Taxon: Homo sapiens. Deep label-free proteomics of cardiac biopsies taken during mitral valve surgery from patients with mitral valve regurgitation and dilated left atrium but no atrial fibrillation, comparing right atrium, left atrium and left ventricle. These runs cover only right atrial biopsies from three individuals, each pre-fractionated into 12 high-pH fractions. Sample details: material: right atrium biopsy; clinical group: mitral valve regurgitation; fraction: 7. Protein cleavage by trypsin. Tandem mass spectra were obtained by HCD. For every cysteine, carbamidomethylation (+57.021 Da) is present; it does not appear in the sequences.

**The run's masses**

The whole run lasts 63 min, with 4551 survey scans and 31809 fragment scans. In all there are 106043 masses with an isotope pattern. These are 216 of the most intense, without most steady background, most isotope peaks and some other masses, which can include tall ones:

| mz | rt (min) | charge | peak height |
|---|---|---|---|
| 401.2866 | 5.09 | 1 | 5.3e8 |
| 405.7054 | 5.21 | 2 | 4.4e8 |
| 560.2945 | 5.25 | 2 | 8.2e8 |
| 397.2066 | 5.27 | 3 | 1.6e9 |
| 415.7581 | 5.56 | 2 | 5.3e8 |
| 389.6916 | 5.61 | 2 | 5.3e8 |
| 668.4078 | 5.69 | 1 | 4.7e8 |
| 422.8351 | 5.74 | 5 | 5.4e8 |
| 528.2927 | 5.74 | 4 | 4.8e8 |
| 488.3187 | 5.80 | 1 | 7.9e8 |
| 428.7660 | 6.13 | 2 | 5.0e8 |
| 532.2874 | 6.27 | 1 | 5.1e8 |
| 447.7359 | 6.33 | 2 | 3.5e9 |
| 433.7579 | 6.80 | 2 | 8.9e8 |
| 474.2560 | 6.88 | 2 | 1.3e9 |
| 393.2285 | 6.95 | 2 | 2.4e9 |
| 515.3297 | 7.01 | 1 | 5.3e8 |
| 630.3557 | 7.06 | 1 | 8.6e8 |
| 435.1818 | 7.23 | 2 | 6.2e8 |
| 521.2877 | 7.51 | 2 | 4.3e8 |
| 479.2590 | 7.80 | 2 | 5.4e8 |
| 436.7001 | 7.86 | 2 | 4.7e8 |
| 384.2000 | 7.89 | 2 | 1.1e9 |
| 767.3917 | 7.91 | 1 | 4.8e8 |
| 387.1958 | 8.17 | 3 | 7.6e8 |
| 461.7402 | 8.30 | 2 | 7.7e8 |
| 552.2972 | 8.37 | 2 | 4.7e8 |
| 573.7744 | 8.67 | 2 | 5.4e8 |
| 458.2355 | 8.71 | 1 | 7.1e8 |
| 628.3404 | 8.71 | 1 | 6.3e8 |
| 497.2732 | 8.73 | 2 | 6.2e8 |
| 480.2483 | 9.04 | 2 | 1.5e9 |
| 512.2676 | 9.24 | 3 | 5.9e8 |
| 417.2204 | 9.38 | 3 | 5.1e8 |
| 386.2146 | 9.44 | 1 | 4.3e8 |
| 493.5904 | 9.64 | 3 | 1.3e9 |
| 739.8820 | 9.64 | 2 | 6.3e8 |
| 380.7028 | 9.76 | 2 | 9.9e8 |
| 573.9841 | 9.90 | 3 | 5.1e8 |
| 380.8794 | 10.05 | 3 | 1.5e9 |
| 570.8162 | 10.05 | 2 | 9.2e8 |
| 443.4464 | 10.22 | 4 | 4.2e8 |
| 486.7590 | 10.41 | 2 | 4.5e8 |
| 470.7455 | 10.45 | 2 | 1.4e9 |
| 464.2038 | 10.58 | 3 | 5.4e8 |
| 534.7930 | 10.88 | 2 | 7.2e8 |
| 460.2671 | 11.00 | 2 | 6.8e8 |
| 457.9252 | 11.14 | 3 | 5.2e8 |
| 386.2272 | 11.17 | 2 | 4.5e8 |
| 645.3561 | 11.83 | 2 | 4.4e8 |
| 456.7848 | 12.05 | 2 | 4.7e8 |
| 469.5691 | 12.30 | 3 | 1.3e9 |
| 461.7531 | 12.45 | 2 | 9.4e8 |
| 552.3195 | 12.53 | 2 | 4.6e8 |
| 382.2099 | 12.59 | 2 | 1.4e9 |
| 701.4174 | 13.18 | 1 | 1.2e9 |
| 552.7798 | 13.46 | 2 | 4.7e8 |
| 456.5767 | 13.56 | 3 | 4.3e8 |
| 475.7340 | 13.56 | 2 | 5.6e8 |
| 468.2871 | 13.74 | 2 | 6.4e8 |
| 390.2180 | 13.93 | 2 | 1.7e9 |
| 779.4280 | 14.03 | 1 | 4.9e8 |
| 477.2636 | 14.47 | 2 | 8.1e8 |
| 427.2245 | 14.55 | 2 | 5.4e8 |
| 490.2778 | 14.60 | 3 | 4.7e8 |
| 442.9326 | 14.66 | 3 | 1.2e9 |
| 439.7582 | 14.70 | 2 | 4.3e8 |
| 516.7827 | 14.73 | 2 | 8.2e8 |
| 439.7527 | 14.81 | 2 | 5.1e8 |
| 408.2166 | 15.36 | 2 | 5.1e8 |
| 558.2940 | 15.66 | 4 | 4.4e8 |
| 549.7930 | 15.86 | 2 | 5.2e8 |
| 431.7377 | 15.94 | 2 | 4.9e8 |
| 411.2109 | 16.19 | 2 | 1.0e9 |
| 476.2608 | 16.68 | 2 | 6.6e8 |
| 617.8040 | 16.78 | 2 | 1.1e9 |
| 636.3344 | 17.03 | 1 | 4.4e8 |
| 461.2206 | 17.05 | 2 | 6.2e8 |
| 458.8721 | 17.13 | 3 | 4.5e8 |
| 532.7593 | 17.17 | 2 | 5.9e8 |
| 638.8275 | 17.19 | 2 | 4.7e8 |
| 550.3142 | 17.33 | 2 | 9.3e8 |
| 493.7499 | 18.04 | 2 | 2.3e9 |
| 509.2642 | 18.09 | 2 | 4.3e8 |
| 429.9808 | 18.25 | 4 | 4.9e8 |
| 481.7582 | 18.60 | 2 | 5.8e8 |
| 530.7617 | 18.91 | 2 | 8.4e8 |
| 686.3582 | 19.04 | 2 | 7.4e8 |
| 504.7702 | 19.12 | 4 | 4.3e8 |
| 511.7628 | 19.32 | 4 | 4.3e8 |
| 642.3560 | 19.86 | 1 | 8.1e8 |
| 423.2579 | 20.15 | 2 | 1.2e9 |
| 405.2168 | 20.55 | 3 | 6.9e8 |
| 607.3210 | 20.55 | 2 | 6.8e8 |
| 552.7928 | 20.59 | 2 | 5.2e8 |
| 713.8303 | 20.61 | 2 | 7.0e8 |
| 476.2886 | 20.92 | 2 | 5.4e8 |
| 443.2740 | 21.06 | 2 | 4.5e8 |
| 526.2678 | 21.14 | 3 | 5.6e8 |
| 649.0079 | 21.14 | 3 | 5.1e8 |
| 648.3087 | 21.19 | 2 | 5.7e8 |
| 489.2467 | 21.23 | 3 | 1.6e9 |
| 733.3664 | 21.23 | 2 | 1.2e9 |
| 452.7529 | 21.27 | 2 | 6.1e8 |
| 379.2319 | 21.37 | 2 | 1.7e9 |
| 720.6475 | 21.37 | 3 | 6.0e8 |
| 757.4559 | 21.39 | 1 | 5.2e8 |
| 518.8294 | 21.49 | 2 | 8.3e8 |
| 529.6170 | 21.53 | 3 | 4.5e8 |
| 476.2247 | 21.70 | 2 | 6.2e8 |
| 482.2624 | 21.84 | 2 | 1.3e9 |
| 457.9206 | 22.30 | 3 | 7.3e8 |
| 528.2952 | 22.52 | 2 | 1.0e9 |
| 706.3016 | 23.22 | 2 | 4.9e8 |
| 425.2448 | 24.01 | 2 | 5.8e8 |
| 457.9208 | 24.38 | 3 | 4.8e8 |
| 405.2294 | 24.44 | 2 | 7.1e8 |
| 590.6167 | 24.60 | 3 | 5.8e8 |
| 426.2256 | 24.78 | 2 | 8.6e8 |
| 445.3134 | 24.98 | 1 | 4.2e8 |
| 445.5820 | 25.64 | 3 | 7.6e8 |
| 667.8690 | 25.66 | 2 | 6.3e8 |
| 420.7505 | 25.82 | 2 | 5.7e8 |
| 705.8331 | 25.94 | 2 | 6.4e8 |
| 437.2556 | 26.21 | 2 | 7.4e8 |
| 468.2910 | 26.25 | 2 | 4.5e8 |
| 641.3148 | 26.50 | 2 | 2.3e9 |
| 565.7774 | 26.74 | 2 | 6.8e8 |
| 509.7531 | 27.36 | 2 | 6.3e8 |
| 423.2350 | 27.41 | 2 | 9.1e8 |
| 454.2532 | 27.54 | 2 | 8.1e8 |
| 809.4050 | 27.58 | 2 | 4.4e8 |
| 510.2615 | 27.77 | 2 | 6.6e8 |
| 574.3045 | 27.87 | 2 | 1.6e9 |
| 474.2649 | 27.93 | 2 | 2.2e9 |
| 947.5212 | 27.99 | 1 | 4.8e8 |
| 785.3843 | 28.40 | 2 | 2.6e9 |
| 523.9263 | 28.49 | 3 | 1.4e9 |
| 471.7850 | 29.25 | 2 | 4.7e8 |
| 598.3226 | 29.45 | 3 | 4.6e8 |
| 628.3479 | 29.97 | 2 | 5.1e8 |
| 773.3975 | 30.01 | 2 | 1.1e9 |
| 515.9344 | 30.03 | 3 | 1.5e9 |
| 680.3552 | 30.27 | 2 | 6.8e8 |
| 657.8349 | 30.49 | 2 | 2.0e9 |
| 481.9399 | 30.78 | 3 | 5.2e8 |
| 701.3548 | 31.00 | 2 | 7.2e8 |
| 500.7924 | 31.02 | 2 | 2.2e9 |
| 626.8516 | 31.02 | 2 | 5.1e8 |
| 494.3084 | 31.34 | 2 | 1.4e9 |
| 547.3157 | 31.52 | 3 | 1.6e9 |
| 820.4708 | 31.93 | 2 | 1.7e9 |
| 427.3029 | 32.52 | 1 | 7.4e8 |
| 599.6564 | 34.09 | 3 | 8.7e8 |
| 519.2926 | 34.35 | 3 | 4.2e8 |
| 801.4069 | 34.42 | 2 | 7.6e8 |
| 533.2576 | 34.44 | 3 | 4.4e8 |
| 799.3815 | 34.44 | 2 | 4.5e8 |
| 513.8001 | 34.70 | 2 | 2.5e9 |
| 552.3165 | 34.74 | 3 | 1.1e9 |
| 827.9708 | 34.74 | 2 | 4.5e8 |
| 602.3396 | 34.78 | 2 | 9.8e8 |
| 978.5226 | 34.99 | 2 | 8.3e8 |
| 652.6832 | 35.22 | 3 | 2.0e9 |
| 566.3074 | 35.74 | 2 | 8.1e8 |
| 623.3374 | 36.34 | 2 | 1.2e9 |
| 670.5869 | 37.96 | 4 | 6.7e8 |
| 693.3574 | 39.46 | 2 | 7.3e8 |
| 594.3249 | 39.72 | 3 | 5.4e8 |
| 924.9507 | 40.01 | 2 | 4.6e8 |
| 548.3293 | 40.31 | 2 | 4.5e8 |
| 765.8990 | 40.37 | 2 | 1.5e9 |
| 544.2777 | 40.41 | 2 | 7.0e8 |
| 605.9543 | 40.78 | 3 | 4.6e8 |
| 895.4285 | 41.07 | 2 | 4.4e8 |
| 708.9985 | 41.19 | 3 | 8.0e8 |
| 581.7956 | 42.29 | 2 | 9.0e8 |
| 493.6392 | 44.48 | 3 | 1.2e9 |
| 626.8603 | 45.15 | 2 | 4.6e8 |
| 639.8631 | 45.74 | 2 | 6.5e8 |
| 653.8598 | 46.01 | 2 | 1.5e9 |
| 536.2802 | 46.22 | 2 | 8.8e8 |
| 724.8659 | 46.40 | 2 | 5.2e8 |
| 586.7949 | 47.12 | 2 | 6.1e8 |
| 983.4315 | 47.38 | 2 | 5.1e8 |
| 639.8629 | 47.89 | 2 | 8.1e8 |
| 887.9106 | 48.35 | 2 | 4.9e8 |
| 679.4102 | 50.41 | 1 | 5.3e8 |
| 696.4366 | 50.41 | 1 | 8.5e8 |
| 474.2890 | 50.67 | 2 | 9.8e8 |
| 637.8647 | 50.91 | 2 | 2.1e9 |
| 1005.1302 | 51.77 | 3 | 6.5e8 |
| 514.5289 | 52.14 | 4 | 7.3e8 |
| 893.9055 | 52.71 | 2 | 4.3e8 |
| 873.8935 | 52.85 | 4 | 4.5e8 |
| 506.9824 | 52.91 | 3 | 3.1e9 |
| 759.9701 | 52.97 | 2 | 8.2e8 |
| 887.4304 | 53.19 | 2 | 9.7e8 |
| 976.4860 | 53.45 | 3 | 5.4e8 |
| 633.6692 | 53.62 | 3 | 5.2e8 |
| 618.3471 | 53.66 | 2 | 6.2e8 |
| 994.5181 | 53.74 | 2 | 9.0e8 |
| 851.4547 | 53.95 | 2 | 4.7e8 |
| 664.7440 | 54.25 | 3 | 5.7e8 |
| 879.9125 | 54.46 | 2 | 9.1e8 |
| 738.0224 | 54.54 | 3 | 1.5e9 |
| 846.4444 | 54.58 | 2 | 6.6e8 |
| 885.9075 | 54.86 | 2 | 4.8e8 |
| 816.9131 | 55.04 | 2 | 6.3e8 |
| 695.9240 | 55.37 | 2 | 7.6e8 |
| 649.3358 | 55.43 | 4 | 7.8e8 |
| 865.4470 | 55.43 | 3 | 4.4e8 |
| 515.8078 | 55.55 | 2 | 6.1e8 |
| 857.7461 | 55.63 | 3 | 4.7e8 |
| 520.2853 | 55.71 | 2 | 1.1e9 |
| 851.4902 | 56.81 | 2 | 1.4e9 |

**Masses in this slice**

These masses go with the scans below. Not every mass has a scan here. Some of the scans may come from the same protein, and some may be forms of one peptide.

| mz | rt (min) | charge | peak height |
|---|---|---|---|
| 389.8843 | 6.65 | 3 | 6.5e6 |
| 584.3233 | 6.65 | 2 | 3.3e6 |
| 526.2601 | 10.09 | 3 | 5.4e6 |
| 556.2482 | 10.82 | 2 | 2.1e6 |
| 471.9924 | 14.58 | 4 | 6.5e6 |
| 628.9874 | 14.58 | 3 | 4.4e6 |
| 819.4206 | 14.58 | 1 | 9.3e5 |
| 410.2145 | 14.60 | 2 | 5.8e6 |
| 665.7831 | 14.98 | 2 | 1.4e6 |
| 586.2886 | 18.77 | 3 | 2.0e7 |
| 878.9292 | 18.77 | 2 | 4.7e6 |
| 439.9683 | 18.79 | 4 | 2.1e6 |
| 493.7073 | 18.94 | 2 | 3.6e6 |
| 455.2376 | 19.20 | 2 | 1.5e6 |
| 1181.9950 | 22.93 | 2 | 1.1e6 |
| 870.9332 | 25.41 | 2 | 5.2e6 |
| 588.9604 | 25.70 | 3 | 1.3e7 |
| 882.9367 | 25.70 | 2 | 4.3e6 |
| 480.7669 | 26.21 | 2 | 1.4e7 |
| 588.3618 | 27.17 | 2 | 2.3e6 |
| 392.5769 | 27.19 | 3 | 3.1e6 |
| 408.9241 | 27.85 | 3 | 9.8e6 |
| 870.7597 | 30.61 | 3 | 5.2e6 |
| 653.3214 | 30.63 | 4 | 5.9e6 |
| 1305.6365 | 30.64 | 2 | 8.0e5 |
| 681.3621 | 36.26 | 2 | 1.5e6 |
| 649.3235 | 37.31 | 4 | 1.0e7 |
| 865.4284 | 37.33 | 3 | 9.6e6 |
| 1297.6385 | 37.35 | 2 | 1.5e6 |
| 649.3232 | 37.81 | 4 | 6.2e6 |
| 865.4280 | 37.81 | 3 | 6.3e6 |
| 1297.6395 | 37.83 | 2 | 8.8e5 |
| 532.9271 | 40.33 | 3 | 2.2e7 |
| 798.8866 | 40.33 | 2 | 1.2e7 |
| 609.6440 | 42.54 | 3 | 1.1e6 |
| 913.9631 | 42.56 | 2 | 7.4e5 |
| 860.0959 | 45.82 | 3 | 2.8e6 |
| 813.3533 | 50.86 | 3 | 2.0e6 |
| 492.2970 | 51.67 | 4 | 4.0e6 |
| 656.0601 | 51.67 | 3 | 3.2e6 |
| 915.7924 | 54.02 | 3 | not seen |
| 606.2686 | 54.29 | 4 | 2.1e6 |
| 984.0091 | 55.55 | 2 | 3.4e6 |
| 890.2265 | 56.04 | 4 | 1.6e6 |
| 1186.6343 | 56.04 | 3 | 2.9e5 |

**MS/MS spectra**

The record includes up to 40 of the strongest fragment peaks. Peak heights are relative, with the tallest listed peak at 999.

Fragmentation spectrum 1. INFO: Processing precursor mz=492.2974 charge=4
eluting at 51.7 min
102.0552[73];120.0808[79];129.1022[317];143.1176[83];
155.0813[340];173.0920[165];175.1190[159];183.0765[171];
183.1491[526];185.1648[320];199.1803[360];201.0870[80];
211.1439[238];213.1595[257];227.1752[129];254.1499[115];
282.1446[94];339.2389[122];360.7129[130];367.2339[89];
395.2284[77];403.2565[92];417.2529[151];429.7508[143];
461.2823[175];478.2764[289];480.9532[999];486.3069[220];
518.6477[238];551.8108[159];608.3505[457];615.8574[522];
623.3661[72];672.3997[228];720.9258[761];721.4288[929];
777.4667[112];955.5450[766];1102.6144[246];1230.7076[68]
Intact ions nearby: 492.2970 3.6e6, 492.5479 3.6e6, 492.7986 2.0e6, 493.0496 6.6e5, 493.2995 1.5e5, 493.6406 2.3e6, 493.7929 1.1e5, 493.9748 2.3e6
Sequence: EAVILPIKFPHLFTGKR
Confidence in the match: 99%
From: Vacuolar protein sorting-associated protein 4B (VPS4B, O75351) (or a close relative)
Matched peaks: a1 102.06, F immonium 120.08, a2 173.09, y1 175.12, b2-H2O 183.08, internal LP-CO 183.15, internal VI-CO 185.16, internal IL-CO 199.18, b2 201.09, internal LP 211.14, internal VI 213.16, internal IL 227.18, b3-H2O 282.14, internal PIK 339.24, b4-H2O 395.23, y7^2+ 429.75, y4 461.28, y8^2+ 478.28, y12^3+ 480.95, internal PIKF 486.31, y13^3+ 518.65, y9^2+ 551.81, y5 608.35, y10^2+ 615.86, y11^2+ 672.40, y12^2+ 720.93, y6 721.43, y13^2+ 777.47, y8 955.55, y9 1102.61, y10 1230.71

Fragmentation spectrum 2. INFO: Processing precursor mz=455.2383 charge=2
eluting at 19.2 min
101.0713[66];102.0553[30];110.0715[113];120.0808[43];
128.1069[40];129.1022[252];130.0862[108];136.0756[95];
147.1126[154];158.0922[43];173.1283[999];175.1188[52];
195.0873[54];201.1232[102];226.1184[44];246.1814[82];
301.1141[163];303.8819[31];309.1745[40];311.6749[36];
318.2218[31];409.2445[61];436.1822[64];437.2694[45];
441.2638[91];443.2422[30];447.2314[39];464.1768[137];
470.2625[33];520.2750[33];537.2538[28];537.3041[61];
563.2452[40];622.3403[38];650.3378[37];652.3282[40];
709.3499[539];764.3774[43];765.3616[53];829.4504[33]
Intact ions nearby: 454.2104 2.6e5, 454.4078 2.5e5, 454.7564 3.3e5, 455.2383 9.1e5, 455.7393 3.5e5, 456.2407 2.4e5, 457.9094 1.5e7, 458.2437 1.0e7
Sequence: SLGDQYVK
Confidence in the match: 99%
From: Succinate dehydrogenase assembly factor 3, mitochondrial (SDHAF3, Q9NRP4)
Matched peaks: Q immonium 101.07, y1-H2O 129.10, y1-NH3 130.09, Y immonium 136.08, y1 147.11, a2 173.13, b2 201.12, y2 246.18, internal GDQ 301.11, y3 409.24, internal GDQY 464.18, y4-NH3 520.28, y4 537.30, y5 652.33, y6 709.35

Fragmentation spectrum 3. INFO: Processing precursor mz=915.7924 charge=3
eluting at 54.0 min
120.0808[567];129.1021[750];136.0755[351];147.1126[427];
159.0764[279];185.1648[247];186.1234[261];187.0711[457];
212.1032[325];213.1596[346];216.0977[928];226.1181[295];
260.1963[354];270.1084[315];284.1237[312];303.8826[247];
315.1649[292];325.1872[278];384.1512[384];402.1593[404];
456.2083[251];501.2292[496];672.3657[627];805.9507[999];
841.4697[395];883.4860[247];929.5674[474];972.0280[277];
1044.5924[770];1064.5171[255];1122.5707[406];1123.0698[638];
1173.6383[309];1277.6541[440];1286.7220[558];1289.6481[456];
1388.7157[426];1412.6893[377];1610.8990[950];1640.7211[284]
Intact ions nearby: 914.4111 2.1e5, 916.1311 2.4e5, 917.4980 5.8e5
Sequence: VSTLN(deam)VWPLYICDDGAVIFYRDK
Confidence in the match: 35%
Not ruled out: TVNDWTSSNEKAVMSLLHTLEELK, 5%
From: Ubiquitin carboxyl-terminal hydrolase 47 (USP47, Q96K76), if the peptide is right
Matched peaks (best match): F immonium 120.08, y1-H2O 129.10, Y immonium 136.08, y1 147.11, y6 841.47

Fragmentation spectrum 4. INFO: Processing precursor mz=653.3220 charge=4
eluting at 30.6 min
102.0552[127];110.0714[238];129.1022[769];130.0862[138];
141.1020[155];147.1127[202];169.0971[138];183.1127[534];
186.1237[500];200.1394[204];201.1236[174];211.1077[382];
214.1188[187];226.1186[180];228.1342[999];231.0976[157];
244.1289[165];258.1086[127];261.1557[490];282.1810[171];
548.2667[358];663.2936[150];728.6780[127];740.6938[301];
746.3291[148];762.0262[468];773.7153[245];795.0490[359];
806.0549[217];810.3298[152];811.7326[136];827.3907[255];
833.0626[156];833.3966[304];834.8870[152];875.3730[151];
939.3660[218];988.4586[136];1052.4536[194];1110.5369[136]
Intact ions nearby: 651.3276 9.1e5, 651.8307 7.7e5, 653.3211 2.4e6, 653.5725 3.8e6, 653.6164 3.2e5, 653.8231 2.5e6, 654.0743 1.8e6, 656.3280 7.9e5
Sequence: LNVTEQEKIDKLM(ox)IEM(ox)DGTENK
Confidence in the match: 99%
From: Alpha-enolase (ENO1, P06733)
Matched peaks: E immonium 102.06, y1-H2O 129.10, y1-NH3 130.09, y1 147.11, internal VT-H2O 183.11, internal NV-CO 186.12, a2 200.14, internal VT 201.12, b2-NH3 211.11, internal NV 214.12, b2 228.13, internal TE 231.10, y2-NH3 244.13, internal EQ 258.11, y2 261.16, y5 548.27, y6 663.29, y7-CH4SO 746.33, y19^3+ 762.03, y20^3+ 795.05, y7 810.33, y21^3+ 833.06, y21^3+ isotope 833.40, y14^2+ 834.89, y8-CH4SO 875.37, y8 939.37, y9-CH4SO 988.46, y9 1052.45

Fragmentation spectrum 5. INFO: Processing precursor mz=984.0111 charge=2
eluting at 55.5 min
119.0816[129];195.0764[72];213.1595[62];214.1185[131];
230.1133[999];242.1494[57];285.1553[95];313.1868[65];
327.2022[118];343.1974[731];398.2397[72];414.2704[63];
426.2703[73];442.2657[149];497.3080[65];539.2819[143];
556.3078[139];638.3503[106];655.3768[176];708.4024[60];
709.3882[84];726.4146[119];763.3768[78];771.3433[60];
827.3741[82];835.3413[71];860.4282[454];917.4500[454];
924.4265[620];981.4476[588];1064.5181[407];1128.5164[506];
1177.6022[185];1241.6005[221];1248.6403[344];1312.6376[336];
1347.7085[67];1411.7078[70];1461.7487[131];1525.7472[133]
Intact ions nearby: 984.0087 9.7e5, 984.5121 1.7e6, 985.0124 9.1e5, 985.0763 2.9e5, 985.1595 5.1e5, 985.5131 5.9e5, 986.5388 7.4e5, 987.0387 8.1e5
Sequence: TQLVNVAIFGPPW(diox)M(ox)AFK
Confidence in the match: 80%
From: Cell surface glycoprotein MUC18 (MCAM, P43121), if the peptide is right
Matched peaks: internal LV 213.16, internal VN 214.12, b2 230.11, internal QL 242.15, internal NVA 285.16, internal VNV 313.19, internal LVN 327.20, b3 343.20, internal NVAI 398.24, a4 414.27, internal LVNV 426.27, b4 442.27, b5-NH3 539.28, b5 556.31, b6-NH3 638.35, b6 655.38, b7-H2O 708.40, b7-NH3 709.39, b7 726.41, y13^2+ 763.38, y6 827.37, y7-CH4SO 860.43, y8-CH4SO 917.45, y7 924.43, y8 981.45, y9-CH4SO 1064.52, y9 1128.52, y10-CH4SO 1177.60, y10 1241.60, y11-CH4SO 1248.64, y11 1312.64, y12-CH4SO 1347.71, y12 1411.71, y13-CH4SO 1461.75, y13 1525.75

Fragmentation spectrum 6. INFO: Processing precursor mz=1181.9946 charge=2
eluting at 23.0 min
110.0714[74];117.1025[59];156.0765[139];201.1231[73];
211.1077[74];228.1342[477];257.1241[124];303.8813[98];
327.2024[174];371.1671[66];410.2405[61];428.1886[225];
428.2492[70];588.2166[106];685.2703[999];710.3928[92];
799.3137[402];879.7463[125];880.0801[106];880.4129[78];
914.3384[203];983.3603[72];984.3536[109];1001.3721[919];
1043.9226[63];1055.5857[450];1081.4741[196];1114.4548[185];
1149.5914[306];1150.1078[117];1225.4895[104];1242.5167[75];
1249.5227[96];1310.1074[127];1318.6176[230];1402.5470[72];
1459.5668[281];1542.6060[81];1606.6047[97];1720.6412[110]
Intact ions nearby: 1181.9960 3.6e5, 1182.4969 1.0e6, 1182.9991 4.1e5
Sequence: VQVTSQNM(ox)GCQISDNPCGNTH
Confidence in the match: 99%
From: Beta-sarcoglycan (SGCB, Q16585)
Matched peaks: H immonium 110.07, y1 156.08, internal VT 201.12, b2-NH3 211.11, b2 228.13, y2 257.12, b3 327.20, y3 371.17, b4-H2O 410.24, y4 428.19, b4 428.25, y5 588.22, y6 685.27, y7 799.31, y8 914.34, y9-H2O 983.36, y9-NH3 984.35, y9 1001.37, y10 1114.45, y11-NH3 1225.49, y11 1242.52, b11 1249.52, y12 1402.55, y13 1459.57, y14-CH4SO 1542.61, y14 1606.60, y15 1720.64

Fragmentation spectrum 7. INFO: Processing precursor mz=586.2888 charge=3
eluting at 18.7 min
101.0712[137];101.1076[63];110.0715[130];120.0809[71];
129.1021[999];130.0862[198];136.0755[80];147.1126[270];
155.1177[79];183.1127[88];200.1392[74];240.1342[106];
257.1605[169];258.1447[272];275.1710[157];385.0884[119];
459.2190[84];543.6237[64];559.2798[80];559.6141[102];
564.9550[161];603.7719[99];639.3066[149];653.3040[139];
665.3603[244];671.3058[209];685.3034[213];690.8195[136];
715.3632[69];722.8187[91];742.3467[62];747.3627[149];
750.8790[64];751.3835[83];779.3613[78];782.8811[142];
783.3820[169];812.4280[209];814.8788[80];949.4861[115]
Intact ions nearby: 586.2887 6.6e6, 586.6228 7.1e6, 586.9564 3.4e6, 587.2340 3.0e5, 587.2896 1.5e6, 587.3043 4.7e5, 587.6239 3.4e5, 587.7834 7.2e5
Sequence: KALSNM(ox)M(ox)HFGGYIQK
Confidence in the match: 99%
From: Troponin T, cardiac muscle (TNNT2, P45379)
Matched peaks: Q immonium 101.07, a1 101.11, H immonium 110.07, F immonium 120.08, y1-H2O 129.10, y1-NH3 130.09, Y immonium 136.08, y1 147.11, b2-NH3 183.11, b2 200.14, y2-H2O 257.16, y2-NH3 258.14, y2 275.17, p-CH4SO^3+ 564.96, b11^2+ 603.77, y6 665.36, b12^2+ 685.30, y12-CH4SO^2+ 690.82, y12^2+ 722.82, y13-CH4SO^2+ 747.36, y13^2+ 779.36, y14-CH4SO^2+ 782.88, y14-CH4SO^2+ isotope 783.38, y7 812.43, y14^2+ 814.88, y8 949.49

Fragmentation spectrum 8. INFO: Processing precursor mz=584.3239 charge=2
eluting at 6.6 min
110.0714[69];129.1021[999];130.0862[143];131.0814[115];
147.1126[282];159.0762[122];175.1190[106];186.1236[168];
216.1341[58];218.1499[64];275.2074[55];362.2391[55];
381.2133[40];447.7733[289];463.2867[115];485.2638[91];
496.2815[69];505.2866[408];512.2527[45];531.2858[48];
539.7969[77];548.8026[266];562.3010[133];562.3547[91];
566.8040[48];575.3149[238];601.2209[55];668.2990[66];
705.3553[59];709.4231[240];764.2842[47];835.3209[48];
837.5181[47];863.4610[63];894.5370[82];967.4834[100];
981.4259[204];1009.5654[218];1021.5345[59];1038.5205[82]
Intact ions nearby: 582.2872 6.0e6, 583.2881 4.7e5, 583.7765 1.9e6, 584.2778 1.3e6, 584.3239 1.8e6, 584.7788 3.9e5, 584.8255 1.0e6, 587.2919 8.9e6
Sequence: ASN(deam)GKFVTSKK
Confidence in the match: 99%
From: Fascin (FSCN1, Q16658)
Matched peaks: y1-H2O 129.10, y1-NH3 130.09, a2 131.08, y1 147.11, b2 159.08, internal GK 186.12, internal SK 216.13, y2 275.21, y3 362.24, y8^2+ 447.77, y4 463.29, y9-H2O^2+ 496.28, y9^2+ 505.29, y10-H2O^2+ 539.80, y10^2+ 548.80, y5 562.35, p-H2O^2+ 575.31, b7 705.36, y6 709.42, y7 837.52, y8 894.54, y9 1009.57, b10 1021.53

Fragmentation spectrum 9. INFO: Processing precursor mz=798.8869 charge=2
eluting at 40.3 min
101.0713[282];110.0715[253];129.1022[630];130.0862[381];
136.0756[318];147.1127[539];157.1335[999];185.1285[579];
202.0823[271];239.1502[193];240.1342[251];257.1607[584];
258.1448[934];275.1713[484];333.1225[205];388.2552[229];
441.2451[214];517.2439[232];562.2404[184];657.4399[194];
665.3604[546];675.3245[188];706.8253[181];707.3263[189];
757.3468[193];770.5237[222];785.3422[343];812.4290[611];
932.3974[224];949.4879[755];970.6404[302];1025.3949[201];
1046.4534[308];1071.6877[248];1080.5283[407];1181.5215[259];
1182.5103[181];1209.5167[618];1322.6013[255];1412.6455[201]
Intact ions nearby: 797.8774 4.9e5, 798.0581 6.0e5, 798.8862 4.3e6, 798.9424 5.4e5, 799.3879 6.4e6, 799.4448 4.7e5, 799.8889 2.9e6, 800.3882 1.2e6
Against scan 7, this peptide measures about 160.09 Da lighter. Shared peaks include that scan's y1, y2, y6, y7 and y8.
Sequence: ALSNMMHFGGYIQK
Confidence in the match: 99%
From: Troponin T, cardiac muscle (TNNT2, P45379)
Matched peaks: Q immonium 101.07, H immonium 110.07, y1-H2O 129.10, y1-NH3 130.09, Y immonium 136.08, y1 147.11, a2 157.13, b2 185.13, internal SN 202.08, y2-H2O 257.16, y2-NH3 258.14, y2 275.17, internal SNM 333.12, y3 388.26, b5 517.24, y6 665.36, y12^2+ 706.83, y12^2+ isotope 707.33, a7 757.35, b7 785.34, y7 812.43, y8 949.49, b10 1046.45, y9 1080.53, a11 1181.52, b11 1209.52, b12 1322.60, y12 1412.65

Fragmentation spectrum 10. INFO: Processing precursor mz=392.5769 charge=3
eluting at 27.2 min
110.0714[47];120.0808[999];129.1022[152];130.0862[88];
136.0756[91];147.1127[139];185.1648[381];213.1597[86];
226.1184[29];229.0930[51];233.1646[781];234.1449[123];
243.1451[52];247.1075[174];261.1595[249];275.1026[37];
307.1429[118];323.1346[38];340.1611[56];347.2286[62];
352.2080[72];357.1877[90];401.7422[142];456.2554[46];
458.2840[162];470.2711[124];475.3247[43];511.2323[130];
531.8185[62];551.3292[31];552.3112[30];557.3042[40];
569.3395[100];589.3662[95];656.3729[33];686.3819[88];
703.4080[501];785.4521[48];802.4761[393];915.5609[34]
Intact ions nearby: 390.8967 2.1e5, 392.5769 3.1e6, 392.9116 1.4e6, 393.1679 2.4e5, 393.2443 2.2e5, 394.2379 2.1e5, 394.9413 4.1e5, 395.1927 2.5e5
Sequence: LFLVNNKISK
Confidence in the match: 99%
From: Protein phosphatase 1 regulatory subunit 7 (PPP1R7, Q15435)
Matched peaks: F immonium 120.08, y1-H2O 129.10, y1-NH3 130.09, y1 147.11, internal LV-CO 185.16, internal LV 213.16, internal NN 229.09, a2 233.16, y2 234.14, internal NK 243.15, b2 261.16, y3 347.23, y6^2+ 352.21, internal NNK 357.19, y7^2+ 401.74, internal VNNK 456.26, y8^2+ 458.28, internal NNKI 470.27, y4 475.32, y9^2+ 531.82, b5-H2O 569.34, y5 589.37, y6-NH3 686.38, y6 703.41, y7-NH3 785.45, y7 802.48, y8 915.56

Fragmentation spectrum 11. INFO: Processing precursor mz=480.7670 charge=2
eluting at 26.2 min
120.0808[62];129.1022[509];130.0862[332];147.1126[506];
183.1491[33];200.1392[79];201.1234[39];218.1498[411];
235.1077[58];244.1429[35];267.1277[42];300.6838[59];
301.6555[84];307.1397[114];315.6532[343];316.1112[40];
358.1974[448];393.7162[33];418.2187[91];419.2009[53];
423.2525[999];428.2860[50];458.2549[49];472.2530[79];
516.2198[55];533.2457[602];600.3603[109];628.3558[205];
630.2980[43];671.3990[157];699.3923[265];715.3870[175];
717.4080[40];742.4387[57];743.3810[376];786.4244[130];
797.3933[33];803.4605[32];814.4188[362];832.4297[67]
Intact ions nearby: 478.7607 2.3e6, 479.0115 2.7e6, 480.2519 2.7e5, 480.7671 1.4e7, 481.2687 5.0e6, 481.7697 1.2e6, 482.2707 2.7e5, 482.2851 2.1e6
Sequence: N(deam)FRNPLAK
Confidence in the match: 85%
Not ruled out: NFRN(deam)PLAK, 10%
The fragments leave the site open.
From: Alpha-enolase (ENO1, P06733)
Matched peaks (best match): F immonium 120.08, y1-H2O 129.10, y1-NH3 130.09, y1 147.11, y2-H2O 200.14, y2-NH3 201.12, y2 218.15, a2 235.11, b4^2+ 267.13, b5-NH3^2+ 307.14, b5^2+ 315.65, internal FRN 418.22, b3 419.20, y7^2+ 423.25, y4 428.29, p-NH3^2+ 472.25, b4-NH3 516.22, b4 533.25, b5 630.30, a6 715.39, b6 743.38, a7 786.42, b7-NH3 797.39, b7 814.42

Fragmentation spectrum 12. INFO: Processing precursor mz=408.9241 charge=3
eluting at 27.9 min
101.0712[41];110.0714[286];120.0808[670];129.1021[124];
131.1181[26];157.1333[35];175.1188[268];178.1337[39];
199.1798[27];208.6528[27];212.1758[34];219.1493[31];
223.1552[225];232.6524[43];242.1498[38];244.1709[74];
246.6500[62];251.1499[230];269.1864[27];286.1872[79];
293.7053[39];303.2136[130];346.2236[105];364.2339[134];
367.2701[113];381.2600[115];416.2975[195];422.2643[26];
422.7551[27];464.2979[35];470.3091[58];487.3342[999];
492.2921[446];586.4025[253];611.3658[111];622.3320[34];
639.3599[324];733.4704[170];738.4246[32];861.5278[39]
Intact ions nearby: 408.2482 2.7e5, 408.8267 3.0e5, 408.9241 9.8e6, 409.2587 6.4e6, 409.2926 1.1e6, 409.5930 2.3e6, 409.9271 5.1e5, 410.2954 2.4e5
Sequence: HILQFVAIKR
Confidence in the match: 99%
From: ADP-ribose pyrophosphatase, mitochondrial (NUDT9, Q9BW91)
Matched peaks: Q immonium 101.07, H immonium 110.07, F immonium 120.08, y1 175.12, y3^2+ 208.65, a2 223.16, internal LQ 242.15, y4^2+ 244.17, b4^2+ 246.65, b2 251.15, y2-NH3 286.19, y5^2+ 293.71, y2 303.21, b3-H2O 346.22, b3 364.23, y3 416.30, y7-NH3^2+ 422.76, a4 464.30, y4-NH3 470.31, y4 487.33, b4 492.29, y5 586.40, a5 611.37, b5-NH3 622.33, b5 639.36, y6 733.47, b6 738.42, y7 861.53

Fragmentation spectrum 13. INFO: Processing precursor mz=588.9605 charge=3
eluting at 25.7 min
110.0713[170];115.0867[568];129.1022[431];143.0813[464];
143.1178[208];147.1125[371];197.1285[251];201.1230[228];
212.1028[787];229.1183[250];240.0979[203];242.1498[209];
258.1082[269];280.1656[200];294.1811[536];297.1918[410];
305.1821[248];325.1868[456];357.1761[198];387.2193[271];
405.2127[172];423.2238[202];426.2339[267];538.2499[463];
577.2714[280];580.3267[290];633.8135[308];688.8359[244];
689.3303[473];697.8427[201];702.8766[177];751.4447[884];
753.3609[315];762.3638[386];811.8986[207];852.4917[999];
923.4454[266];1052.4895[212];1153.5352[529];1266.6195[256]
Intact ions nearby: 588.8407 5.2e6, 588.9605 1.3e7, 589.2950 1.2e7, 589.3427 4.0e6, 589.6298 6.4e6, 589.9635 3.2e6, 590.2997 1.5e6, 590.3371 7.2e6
Sequence: AAVEQLTEEQKN(deam)EFK
Confidence in the match: 98%
From: Troponin C, slow skeletal and cardiac muscles (TNNC1, P63316)
Matched peaks: a2 115.09, y1-H2O 129.10, b2 143.08, y1 147.11, internal VE-CO 201.12, internal VE 229.12, internal EQ-H2O 240.10, b3 242.15, internal EQ 258.11, y2 294.18, internal VEQ 357.18, y3-H2O 405.21, y3 423.22, y4 538.25, y9^2+ 577.27, y10^2+ 633.81, y11-H2O^2+ 688.84, y11-NH3^2+ 689.33, y11^2+ 697.84, y12-H2O^2+ 753.36, y12^2+ 762.36, y13^2+ 811.90, y7 923.45, y8 1052.49, y9 1153.54, y10 1266.62

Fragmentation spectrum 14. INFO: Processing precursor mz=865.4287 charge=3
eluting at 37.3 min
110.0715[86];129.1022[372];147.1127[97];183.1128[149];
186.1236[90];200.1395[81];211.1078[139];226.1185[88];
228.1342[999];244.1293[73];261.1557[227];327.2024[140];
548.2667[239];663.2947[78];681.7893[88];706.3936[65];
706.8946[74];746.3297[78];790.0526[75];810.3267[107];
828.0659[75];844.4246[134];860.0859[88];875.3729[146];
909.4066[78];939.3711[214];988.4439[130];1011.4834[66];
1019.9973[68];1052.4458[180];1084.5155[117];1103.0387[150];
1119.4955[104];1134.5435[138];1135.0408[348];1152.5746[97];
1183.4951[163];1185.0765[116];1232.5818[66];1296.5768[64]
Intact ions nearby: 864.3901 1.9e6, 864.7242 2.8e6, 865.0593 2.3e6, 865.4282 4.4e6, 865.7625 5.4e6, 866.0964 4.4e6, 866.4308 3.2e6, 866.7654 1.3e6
Relative to scan 4, this peptide measures about 15.99 Da lighter. The peaks in common include scan 4's b2, y1, y2, y5, y6, y7, y8 and y9.
Sequence: LNVTEQEKIDKLMIEM(ox)DGTENK
Confidence in the match: 99%
From: Alpha-enolase (ENO1, P06733)
Matched peaks: y1-H2O 129.10, y1 147.11, a2 200.14, b2-NH3 211.11, b2 228.13, y2-NH3 244.13, y2 261.16, b3 327.20, y5 548.27, y6 663.29, b12^2+ 706.39, b12^2+ isotope 706.89, y7-CH4SO 746.33, y7 810.33, y8-CH4SO 875.37, y8 939.37, y9 1052.45, b19^2+ 1103.04, y10-CH4SO 1119.50, y19^2+ 1134.54, y19^2+ isotope 1135.04, y10 1183.50, y21-NH3^2+ 1232.58, y11 1296.58

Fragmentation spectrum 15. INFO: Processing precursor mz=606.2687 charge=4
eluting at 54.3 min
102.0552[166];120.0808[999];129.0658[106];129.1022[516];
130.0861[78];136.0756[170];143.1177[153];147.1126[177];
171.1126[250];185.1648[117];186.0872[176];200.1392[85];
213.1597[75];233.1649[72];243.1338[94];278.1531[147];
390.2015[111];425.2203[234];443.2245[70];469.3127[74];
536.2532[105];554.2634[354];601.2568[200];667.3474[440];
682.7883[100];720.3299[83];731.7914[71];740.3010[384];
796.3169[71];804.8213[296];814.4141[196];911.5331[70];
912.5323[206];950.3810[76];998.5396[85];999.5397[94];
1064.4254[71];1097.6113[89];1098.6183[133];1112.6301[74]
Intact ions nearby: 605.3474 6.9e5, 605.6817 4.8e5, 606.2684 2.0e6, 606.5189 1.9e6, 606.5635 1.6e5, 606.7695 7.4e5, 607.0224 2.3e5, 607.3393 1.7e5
Sequence: DGDKN(deam)NDGRIDYDEFLEFMK
Confidence in the match: 45%
Not ruled out: DGDKNN(deam)DGRIDYDEFLEFMK, 40%
The fragments leave the site open.
From: Troponin C, slow skeletal and cardiac muscles (TNNC1, P63316)
Matched peaks (best match): E immonium 102.06, F immonium 120.08, y1-H2O 129.10, y1-NH3 130.09, Y immonium 136.08, y1 147.11, internal LE 243.13, y2 278.15, internal EFL 390.20, y3 425.22, y4-H2O 536.25, y4 554.26, b11^2+ 601.26, y5 667.35, b12^2+ 682.79, b13-NH3^2+ 731.79, b13^2+ 740.30, b14-NH3^2+ 796.32, b14^2+ 804.82, y6 814.41

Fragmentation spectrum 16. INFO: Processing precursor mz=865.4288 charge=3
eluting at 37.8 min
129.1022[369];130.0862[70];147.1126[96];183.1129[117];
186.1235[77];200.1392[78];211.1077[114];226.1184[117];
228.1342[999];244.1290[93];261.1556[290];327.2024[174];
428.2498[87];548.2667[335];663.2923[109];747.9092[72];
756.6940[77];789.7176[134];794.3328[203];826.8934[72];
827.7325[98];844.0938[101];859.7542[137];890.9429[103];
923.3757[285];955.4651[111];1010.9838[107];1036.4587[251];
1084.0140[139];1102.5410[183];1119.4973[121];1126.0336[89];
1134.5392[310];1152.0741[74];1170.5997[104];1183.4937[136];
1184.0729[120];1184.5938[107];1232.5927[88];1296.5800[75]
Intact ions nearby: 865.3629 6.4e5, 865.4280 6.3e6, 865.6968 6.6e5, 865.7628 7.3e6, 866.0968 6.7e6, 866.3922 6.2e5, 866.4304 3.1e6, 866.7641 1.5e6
Same precursor as scan 14. A modification may sit on another residue here, which would move the fragments between the two sites. Recurring here: that scan's b3, y1, y2, y5, y6, y10, y11 and y19^2+.
Sequence: LNVTEQEKIDKLM(ox)IEMDGTENK
Confidence in the match: 99%
From: Alpha-enolase (ENO1, P06733)
Matched peaks: y1-H2O 129.10, y1-NH3 130.09, y1 147.11, a2 200.14, b2-NH3 211.11, b2 228.13, y2-NH3 244.13, y2 261.16, b3 327.20, b4 428.25, y5 548.27, y6 663.29, y19^3+ 756.69, y20^3+ 789.72, y7 794.33, y14^2+ 826.89, y21^3+ 827.73, p-CH4SO^3+ 844.09, p-NH3^3+ 859.75, y15^2+ 890.94, y8 923.38, y16^2+ 955.47, y17-NH3^2+ 1010.98, y9 1036.46, y18^2+ 1084.01, y19-CH4SO^2+ 1102.54, y10-CH4SO 1119.50, y19-NH3^2+ 1126.03, y19^2+ 1134.54, y20-CH4SO^2+ 1152.07, b10 1170.60, y10 1183.49, y20^2+ 1184.07, y11 1296.58

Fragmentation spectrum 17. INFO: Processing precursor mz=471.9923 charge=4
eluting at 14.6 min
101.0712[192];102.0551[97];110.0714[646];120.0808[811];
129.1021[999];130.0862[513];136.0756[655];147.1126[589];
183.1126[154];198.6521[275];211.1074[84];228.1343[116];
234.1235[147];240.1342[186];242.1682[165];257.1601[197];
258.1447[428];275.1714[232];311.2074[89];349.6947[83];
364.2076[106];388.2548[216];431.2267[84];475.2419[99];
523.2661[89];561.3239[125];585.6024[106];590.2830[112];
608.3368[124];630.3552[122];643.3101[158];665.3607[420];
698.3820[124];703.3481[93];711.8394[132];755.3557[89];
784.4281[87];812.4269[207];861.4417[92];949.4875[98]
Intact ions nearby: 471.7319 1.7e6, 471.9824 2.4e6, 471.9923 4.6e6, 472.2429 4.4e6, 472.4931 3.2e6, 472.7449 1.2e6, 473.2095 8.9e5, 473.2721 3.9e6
Compared with scan 7, the neutral mass is about 128.10 Da heavier. Recurring here: that scan's y1, y2, y6, y7 and y8.
Sequence: KKALSNM(ox)M(ox)HFGGYIQK
Confidence in the match: 99%
From: Troponin T, cardiac muscle (TNNT2, P45379)
Matched peaks: Q immonium 101.07, H immonium 110.07, F immonium 120.08, b2^2+ 129.10, y1-NH3 130.09, Y immonium 136.08, y1 147.11, y2-H2O 257.16, y2-NH3 258.14, y2 275.17, b3-NH3 311.21, y3 388.25, y5 608.34, y6 665.36, y7 812.43, y8 949.49

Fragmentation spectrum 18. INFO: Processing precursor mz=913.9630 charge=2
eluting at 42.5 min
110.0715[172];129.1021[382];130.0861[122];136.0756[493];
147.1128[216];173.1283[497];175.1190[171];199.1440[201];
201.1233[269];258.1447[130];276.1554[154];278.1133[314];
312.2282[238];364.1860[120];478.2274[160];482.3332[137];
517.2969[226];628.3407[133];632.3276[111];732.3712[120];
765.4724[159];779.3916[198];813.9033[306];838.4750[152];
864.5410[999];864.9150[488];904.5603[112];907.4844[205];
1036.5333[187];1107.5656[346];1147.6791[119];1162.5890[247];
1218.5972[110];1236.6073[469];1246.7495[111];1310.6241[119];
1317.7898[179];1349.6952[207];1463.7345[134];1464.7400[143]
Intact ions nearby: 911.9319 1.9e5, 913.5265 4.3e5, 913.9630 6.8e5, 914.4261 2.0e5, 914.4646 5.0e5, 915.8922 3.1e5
Sequence: SIYNLEAEKFDLQEK
Confidence in the match: 99%
From: Troponin T, cardiac muscle (TNNT2, P45379)
Matched peaks: y1-H2O 129.10, y1-NH3 130.09, Y immonium 136.08, y1 147.11, a2 173.13, b2 201.12, y2-H2O 258.14, y2 276.16, internal YN 278.11, b3 364.19, b4 478.23, y4 517.30, y5 632.33, y12^2+ 732.37, y6 779.39, y13^2+ 813.90, y7 907.48, y8 1036.53, y9 1107.57, y10-H2O 1218.60, y10 1236.61, b11 1310.62, y11 1349.70, y12 1463.73, y12 isotope 1464.74

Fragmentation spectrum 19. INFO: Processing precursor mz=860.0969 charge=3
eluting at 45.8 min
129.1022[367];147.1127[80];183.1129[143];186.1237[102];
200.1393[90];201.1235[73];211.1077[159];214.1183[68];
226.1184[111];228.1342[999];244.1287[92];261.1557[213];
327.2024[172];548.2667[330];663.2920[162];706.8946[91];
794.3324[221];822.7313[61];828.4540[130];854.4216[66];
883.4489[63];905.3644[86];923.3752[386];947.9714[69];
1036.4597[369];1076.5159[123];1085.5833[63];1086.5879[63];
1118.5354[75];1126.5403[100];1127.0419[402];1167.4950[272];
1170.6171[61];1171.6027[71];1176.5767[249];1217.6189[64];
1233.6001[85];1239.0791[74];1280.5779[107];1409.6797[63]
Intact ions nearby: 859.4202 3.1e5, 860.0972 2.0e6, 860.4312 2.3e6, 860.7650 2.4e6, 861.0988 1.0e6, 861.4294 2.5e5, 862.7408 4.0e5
Compared with scan 14, the neutral mass is about 16.00 Da lighter. Shared peaks include that scan's b2, b3, y1, y2, y5 and y6. Moved by the same mass: scan 14's y7 to 794.33, y8 to 923.38, y9 to 1036.46, y10 to 1167.50, y11 to 1280.58.
Sequence: LNVTEQEKIDKLMIEMDGTENK
Confidence in the match: 99%
From: Alpha-enolase (ENO1, P06733)
Matched peaks: y1-H2O 129.10, y1 147.11, internal VT-H2O 183.11, internal NV-CO 186.12, a2 200.14, internal VT 201.12, b2-NH3 211.11, internal NV 214.12, b2 228.13, y2-NH3 244.13, y2 261.16, b3 327.20, y5 548.27, y6 663.29, y7 794.33, b14^2+ 828.45, p-NH3^3+ 854.42, y8-H2O 905.36, y8 923.38, y9 1036.46, y19^2+ 1126.54, y10 1167.50, y11 1280.58

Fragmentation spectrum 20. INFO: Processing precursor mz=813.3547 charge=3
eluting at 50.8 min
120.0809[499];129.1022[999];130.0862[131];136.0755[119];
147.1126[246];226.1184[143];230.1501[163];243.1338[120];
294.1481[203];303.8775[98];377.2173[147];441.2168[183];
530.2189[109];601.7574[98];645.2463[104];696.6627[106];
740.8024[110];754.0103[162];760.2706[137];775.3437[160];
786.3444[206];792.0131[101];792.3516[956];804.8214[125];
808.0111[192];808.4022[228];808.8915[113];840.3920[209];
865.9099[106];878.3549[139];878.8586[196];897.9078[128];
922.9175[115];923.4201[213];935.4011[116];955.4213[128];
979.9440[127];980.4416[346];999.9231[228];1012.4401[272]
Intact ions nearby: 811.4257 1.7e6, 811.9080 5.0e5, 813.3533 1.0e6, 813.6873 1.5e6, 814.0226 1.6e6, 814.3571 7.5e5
Sequence: DGDKNN(deam)DGRIDYDEFLEFM(ox)K
Confidence in the match: 80%
Not ruled out: DGDKN(deam)NDGRIDYDEFLEFM(ox)K, 5%
The fragments leave the site open.
From: Troponin C, slow skeletal and cardiac muscles (TNNC1, P63316)
Matched peaks (best match): F immonium 120.08, y1-H2O 129.10, y1-NH3 130.09, Y immonium 136.08, y1 147.11, y2-CH4SO 230.15, y2 294.15, y3-CH4SO 377.22, y3 441.22, b5 530.22, b6 645.25, b7 760.27, p-CH4SO^3+ 792.01, b14^2+ 804.82, b15^2+ 878.35, b15^2+ isotope 878.86

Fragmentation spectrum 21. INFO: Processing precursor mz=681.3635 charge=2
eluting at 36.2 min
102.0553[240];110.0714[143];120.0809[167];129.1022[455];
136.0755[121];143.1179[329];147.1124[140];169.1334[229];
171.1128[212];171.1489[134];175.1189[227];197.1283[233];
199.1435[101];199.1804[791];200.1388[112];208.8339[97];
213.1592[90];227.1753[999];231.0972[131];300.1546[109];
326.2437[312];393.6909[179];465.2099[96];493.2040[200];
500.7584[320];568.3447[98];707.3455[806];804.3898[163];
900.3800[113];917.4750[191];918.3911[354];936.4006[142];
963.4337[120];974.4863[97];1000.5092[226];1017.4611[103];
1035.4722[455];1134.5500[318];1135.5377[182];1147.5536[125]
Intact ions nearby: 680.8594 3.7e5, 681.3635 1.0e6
Sequence: unidentified

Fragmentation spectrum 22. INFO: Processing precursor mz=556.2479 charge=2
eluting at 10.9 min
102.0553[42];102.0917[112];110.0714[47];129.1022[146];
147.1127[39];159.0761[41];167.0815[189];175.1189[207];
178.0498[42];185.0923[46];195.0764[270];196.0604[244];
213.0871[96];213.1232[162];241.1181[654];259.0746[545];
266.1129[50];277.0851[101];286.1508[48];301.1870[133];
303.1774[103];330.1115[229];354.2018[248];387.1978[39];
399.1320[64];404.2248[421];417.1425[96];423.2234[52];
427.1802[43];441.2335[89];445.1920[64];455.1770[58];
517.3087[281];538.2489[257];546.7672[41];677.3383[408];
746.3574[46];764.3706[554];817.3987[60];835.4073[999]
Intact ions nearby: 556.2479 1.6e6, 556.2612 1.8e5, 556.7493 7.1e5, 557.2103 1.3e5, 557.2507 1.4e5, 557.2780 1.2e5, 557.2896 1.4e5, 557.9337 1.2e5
Sequence: EM(ox)ASCITQR
Confidence in the match: 99%
From: Pre-rRNA-processing protein TSR2 homolog (TSR2, Q969E8)
Matched peaks: a1 102.06, internal AS 159.08, y1 175.12, b2-CH4SO 213.09, b2-H2O 259.07, b2 277.09, y2-NH3 286.15, y2 303.18, b3-H2O 330.11, y3-NH3 387.20, y3 404.22, b4-H2O 417.14, y4 517.31, y5 677.34, y6-H2O 746.36, y6 764.37, y7-H2O 817.40, y7 835.41

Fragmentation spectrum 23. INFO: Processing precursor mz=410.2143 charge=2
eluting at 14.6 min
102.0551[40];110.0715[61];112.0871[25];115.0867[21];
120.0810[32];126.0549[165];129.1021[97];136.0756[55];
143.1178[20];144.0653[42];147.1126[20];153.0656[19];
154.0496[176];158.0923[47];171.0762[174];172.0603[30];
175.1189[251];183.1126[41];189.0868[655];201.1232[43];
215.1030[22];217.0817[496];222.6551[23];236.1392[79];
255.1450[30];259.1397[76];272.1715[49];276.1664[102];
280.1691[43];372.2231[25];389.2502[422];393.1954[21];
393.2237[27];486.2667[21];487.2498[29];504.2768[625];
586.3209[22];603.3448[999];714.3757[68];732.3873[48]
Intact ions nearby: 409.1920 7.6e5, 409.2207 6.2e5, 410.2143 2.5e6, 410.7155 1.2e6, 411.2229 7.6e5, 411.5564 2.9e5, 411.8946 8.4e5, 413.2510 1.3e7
Sequence: SEVDLTR
Confidence in the match: 99%
From: GMP reductase 2 (GMPR2, Q9P2T1)
Matched peaks: E immonium 102.06, R-NH3 immonium 112.09, y1-NH3 158.09, y1 175.12, a2 189.09, internal VD 215.10, b2 217.08, y2-NH3 259.14, y2 276.17, y3-NH3 372.22, y3 389.25, y4-H2O 486.27, y4-NH3 487.25, y4 504.28, y5-NH3 586.32, y5 603.34, y6-H2O 714.38, y6 732.39

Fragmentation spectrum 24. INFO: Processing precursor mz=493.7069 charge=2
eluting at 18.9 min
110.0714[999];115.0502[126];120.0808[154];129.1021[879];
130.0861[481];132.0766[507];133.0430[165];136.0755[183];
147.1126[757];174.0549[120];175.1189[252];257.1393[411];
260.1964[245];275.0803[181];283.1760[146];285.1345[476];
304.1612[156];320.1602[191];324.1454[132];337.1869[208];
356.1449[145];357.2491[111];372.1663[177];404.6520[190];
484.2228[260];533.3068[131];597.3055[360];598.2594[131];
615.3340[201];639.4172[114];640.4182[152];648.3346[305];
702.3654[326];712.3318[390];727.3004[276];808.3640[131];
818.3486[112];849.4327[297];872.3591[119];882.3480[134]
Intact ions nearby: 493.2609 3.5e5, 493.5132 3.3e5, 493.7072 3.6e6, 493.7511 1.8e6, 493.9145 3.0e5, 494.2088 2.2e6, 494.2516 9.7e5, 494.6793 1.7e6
Sequence: NCDLM(ox)W(kyn)K
Confidence in the match: 90%
From: Dihydropteridine reductase (QDPR, P09417)
Matched peaks: y1-H2O 129.10, y1-NH3 130.09, C(cam) immonium 133.04, y1 147.11, b2 275.08, y2-NH3 320.16, y2 337.19, y3 484.22, y4-CH4SO 533.31, y4 597.31, y5-CH4SO 648.33, y5 712.33, y6-CH4SO 808.36, y6 872.36

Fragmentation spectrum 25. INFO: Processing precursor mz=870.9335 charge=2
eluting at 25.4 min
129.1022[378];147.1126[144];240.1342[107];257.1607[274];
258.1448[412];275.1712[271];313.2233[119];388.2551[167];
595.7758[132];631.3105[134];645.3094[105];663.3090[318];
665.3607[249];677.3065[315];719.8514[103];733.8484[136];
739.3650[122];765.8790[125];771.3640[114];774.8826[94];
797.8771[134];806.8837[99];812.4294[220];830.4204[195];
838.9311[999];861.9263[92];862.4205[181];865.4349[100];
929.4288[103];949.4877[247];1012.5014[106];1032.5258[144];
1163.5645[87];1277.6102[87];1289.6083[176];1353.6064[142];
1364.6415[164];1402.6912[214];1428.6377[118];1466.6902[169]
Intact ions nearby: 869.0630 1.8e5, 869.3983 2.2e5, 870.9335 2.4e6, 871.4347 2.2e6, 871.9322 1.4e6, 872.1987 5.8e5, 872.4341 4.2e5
Relative to scan 7, this peptide measures about 15.99 Da lighter. Recurring here: scan 7's y1, y2, y6, y7 and y8. Moved by the same mass, divided by the ion's charge: that scan's b11^2+ to 595.78, b12^2+ to 677.31, y13^2+ to 771.36, y14^2+ to 806.88.
Sequence: KALSNM(ox)MHFGGYIQK
Confidence in the match: 60%
Not ruled out: KALSNMM(ox)HFGGYIQK, 35%
The fragments leave the site open.
From: Troponin T, cardiac muscle (TNNT2, P45379)
Matched peaks (best match): y1-H2O 129.10, y1 147.11, y2-H2O 257.16, y2-NH3 258.14, y2 275.17, b3 313.22, y3 388.26, b11^2+ 595.78, y6 665.36, b12^2+ 677.31, b13^2+ 733.85, y13-CH4SO^2+ 739.37, y13^2+ 771.36, y14-CH4SO^2+ 774.88, b14^2+ 797.88, y14^2+ 806.88, y7 812.43, p-CH4SO^2+ 838.93, p-H2O^2+ 861.93, p-NH3^2+ 862.42, b8-CH4SO 865.43, b8 929.43, y8 949.49, b9-CH4SO 1012.50, y10-CH4SO 1163.56, y11-CH4SO 1277.61, b12-CH4SO 1289.61, b12 1353.61, y12-CH4SO 1364.64, b13-CH4SO 1402.69, y12 1428.64, b13 1466.69

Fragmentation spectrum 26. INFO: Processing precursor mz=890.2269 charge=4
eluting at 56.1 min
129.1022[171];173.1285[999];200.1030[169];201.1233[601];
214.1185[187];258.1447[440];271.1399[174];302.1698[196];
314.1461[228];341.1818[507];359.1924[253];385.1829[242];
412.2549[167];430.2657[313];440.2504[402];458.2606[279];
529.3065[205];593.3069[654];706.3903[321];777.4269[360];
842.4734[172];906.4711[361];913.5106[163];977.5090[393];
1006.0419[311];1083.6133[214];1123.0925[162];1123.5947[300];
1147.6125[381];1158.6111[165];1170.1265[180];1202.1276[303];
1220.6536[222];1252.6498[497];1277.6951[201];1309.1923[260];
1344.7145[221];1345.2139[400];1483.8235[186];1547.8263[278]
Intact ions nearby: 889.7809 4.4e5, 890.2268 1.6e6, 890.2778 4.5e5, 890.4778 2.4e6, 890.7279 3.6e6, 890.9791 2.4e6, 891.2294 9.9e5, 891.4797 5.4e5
Sequence: SLTGVVNAQALTSAFSPHTKPW(kyn)IGLAEALGTLM(ox)R
Confidence in the match: 85%
From: D-3-phosphoglycerate dehydrogenase (PHGDH, O43175)
Matched peaks: a2 173.13, internal AQ 200.10, b2 201.12, internal VN 214.12, internal TGV 258.14, internal AQA 271.14, b3 302.17, internal NAQ 314.15, b4-H2O 341.18, b4 359.19, internal NAQA 385.18, a5 430.27, b5-H2O 440.25, b5 458.26, y5-CH4SO 529.31, y5 593.31, y6 706.39, y7 777.43, y8-CH4SO 842.47, y8 906.47, y9-CH4SO 913.51, y9 977.51, b20^2+ 1006.04, y11-CH4SO 1083.61, y20^2+ 1123.09, y20^2+ isotope 1123.59, y11 1147.61, y21^2+ 1158.61, y22-CH4SO^2+ 1170.13, y22^2+ 1202.13, y23-CH4SO^2+ 1220.65, y23^2+ 1252.65, y24^2+ 1309.19, y25^2+ 1344.71, y25^2+ isotope 1345.21, y14-CH4SO 1483.82

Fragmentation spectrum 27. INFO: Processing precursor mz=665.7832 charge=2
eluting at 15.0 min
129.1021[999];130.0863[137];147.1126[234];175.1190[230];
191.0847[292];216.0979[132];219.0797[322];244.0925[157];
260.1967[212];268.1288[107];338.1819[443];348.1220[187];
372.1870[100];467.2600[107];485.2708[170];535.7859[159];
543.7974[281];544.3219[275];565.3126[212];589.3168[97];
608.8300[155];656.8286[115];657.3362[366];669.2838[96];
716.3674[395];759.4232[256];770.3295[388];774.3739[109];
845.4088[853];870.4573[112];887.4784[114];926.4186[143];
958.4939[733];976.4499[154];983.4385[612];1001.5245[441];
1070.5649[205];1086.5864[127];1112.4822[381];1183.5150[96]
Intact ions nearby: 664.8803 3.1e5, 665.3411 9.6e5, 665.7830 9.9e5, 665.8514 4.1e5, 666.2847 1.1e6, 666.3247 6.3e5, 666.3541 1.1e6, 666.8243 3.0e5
Sequence: M(ox)AEGGVTSEDYR
Confidence in the match: 99%
From: Ataxin-3 (ATXN3, P54252)
Matched peaks: y1 175.12, a2 191.08, b2 219.08, internal EGG 244.09, y2 338.18, b3 348.12, y5 669.28, y6 770.33, y8 926.42, y9 983.44, y10 1112.48, y11 1183.52

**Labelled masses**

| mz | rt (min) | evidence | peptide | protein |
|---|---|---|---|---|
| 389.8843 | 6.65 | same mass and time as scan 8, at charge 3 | ASN(deam)GKFVTSKK | FSCN1 |
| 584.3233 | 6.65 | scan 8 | ASN(deam)GKFVTSKK | FSCN1 |
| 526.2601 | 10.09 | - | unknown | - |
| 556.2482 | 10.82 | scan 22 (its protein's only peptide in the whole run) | EM(ox)ASCITQR | TSR2 (rests on one peptide) |
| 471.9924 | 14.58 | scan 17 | KKALSNM(ox)M(ox)HFGGYIQK | TNNT2 |
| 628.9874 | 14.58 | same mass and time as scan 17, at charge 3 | KKALSNM(ox)M(ox)HFGGYIQK | TNNT2 |
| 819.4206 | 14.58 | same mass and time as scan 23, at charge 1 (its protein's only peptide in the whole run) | SEVDLTR | GMPR2 (rests on one peptide) |
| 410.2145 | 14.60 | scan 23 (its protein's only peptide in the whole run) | SEVDLTR | GMPR2 (rests on one peptide) |
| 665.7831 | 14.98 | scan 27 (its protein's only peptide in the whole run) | M(ox)AEGGVTSEDYR | ATXN3 (rests on one peptide) |
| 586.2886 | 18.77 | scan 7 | KALSNM(ox)M(ox)HFGGYIQK | TNNT2 |
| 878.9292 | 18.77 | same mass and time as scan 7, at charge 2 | KALSNM(ox)M(ox)HFGGYIQK | TNNT2 |
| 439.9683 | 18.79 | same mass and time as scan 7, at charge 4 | KALSNM(ox)M(ox)HFGGYIQK | TNNT2 |
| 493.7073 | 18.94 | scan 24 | NCDLM(ox)W(kyn)K | QDPR |
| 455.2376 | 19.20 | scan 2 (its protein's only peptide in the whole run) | SLGDQYVK | SDHAF3 (rests on one peptide) |
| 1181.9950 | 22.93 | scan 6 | VQVTSQNM(ox)GCQISDNPCGNTH | SGCB |
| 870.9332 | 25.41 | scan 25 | KALSNM(ox)MHFGGYIQK (site uncertain) | TNNT2 |
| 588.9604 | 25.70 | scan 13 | AAVEQLTEEQKN(deam)EFK | TNNC1 |
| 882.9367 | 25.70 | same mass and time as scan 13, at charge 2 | AAVEQLTEEQKN(deam)EFK | TNNC1 |
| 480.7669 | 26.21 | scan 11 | N(deam)FRNPLAK (site uncertain) | ENO1 |
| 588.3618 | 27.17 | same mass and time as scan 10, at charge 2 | LFLVNNKISK | PPP1R7 |
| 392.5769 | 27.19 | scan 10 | LFLVNNKISK | PPP1R7 |
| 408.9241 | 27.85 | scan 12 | HILQFVAIKR | NUDT9 |
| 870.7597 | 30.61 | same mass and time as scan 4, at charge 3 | LNVTEQEKIDKLM(ox)IEM(ox)DGTENK | ENO1 |
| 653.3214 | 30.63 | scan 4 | LNVTEQEKIDKLM(ox)IEM(ox)DGTENK | ENO1 |
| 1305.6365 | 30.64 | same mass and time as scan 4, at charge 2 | LNVTEQEKIDKLM(ox)IEM(ox)DGTENK | ENO1 |
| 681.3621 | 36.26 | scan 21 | unknown | - |
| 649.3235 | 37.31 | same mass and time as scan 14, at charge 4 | LNVTEQEKIDKLMIEM(ox)DGTENK | ENO1 |
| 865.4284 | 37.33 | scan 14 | LNVTEQEKIDKLMIEM(ox)DGTENK | ENO1 |
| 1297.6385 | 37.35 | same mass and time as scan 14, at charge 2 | LNVTEQEKIDKLMIEM(ox)DGTENK | ENO1 |
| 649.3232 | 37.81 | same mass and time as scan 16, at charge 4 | LNVTEQEKIDKLM(ox)IEMDGTENK | ENO1 |
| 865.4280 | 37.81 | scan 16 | LNVTEQEKIDKLM(ox)IEMDGTENK | ENO1 |
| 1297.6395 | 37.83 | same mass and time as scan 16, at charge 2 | LNVTEQEKIDKLM(ox)IEMDGTENK | ENO1 |
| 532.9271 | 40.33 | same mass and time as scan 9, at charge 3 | ALSNMMHFGGYIQK | TNNT2 |
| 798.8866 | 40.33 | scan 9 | ALSNMMHFGGYIQK | TNNT2 |
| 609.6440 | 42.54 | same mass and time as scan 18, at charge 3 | SIYNLEAEKFDLQEK | TNNT2 |
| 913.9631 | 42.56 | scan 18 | SIYNLEAEKFDLQEK | TNNT2 |
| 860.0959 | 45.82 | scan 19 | LNVTEQEKIDKLMIEMDGTENK | ENO1 |
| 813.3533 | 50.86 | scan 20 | DGDKNN(deam)DGRIDYDEFLEFM(ox)K (site uncertain) | TNNC1 |
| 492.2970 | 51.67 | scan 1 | EAVILPIKFPHLFTGKR | VPS4B (or a close relative) |
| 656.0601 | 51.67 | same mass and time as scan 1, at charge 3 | EAVILPIKFPHLFTGKR | VPS4B (or a close relative) |
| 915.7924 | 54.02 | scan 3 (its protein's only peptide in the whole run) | VSTLN(deam)VWPLYICDDGAVIFYRDK (only a guess) | USP47, if the peptide is right (rests on one peptide) |
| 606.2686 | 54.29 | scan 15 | DGDKN(deam)NDGRIDYDEFLEFMK (site uncertain) | TNNC1 |
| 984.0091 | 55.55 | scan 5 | TQLVNVAIFGPPW(diox)M(ox)AFK (uncertain) | MCAM, if the peptide is right |
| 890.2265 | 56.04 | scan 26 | SLTGVVNAQALTSAFSPHTKPW(kyn)IGLAEALGTLM(ox)R | PHGDH |
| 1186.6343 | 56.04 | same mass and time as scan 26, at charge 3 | SLTGVVNAQALTSAFSPHTKPW(kyn)IGLAEALGTLM(ox)R | PHGDH |

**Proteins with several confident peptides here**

- Scans 4, 11, 14, 16 and 19: 2 peptides of Alpha-enolase (ENO1, P06733). These scans cover residues 82-103 and 427-434 of its 434 residues.
- Scans 7, 9, 17, 18 and 25: 4 peptides of Troponin T, cardiac muscle (TNNT2, P45379). These scans cover residues 185-200 and 249-263 of its 298 residues.
- Scans 13, 15 and 20: 2 peptides of Troponin C, slow skeletal and cardiac muscles (TNNC1, P63316). These scans cover residues 7-21 and 139-158 of its 161 residues.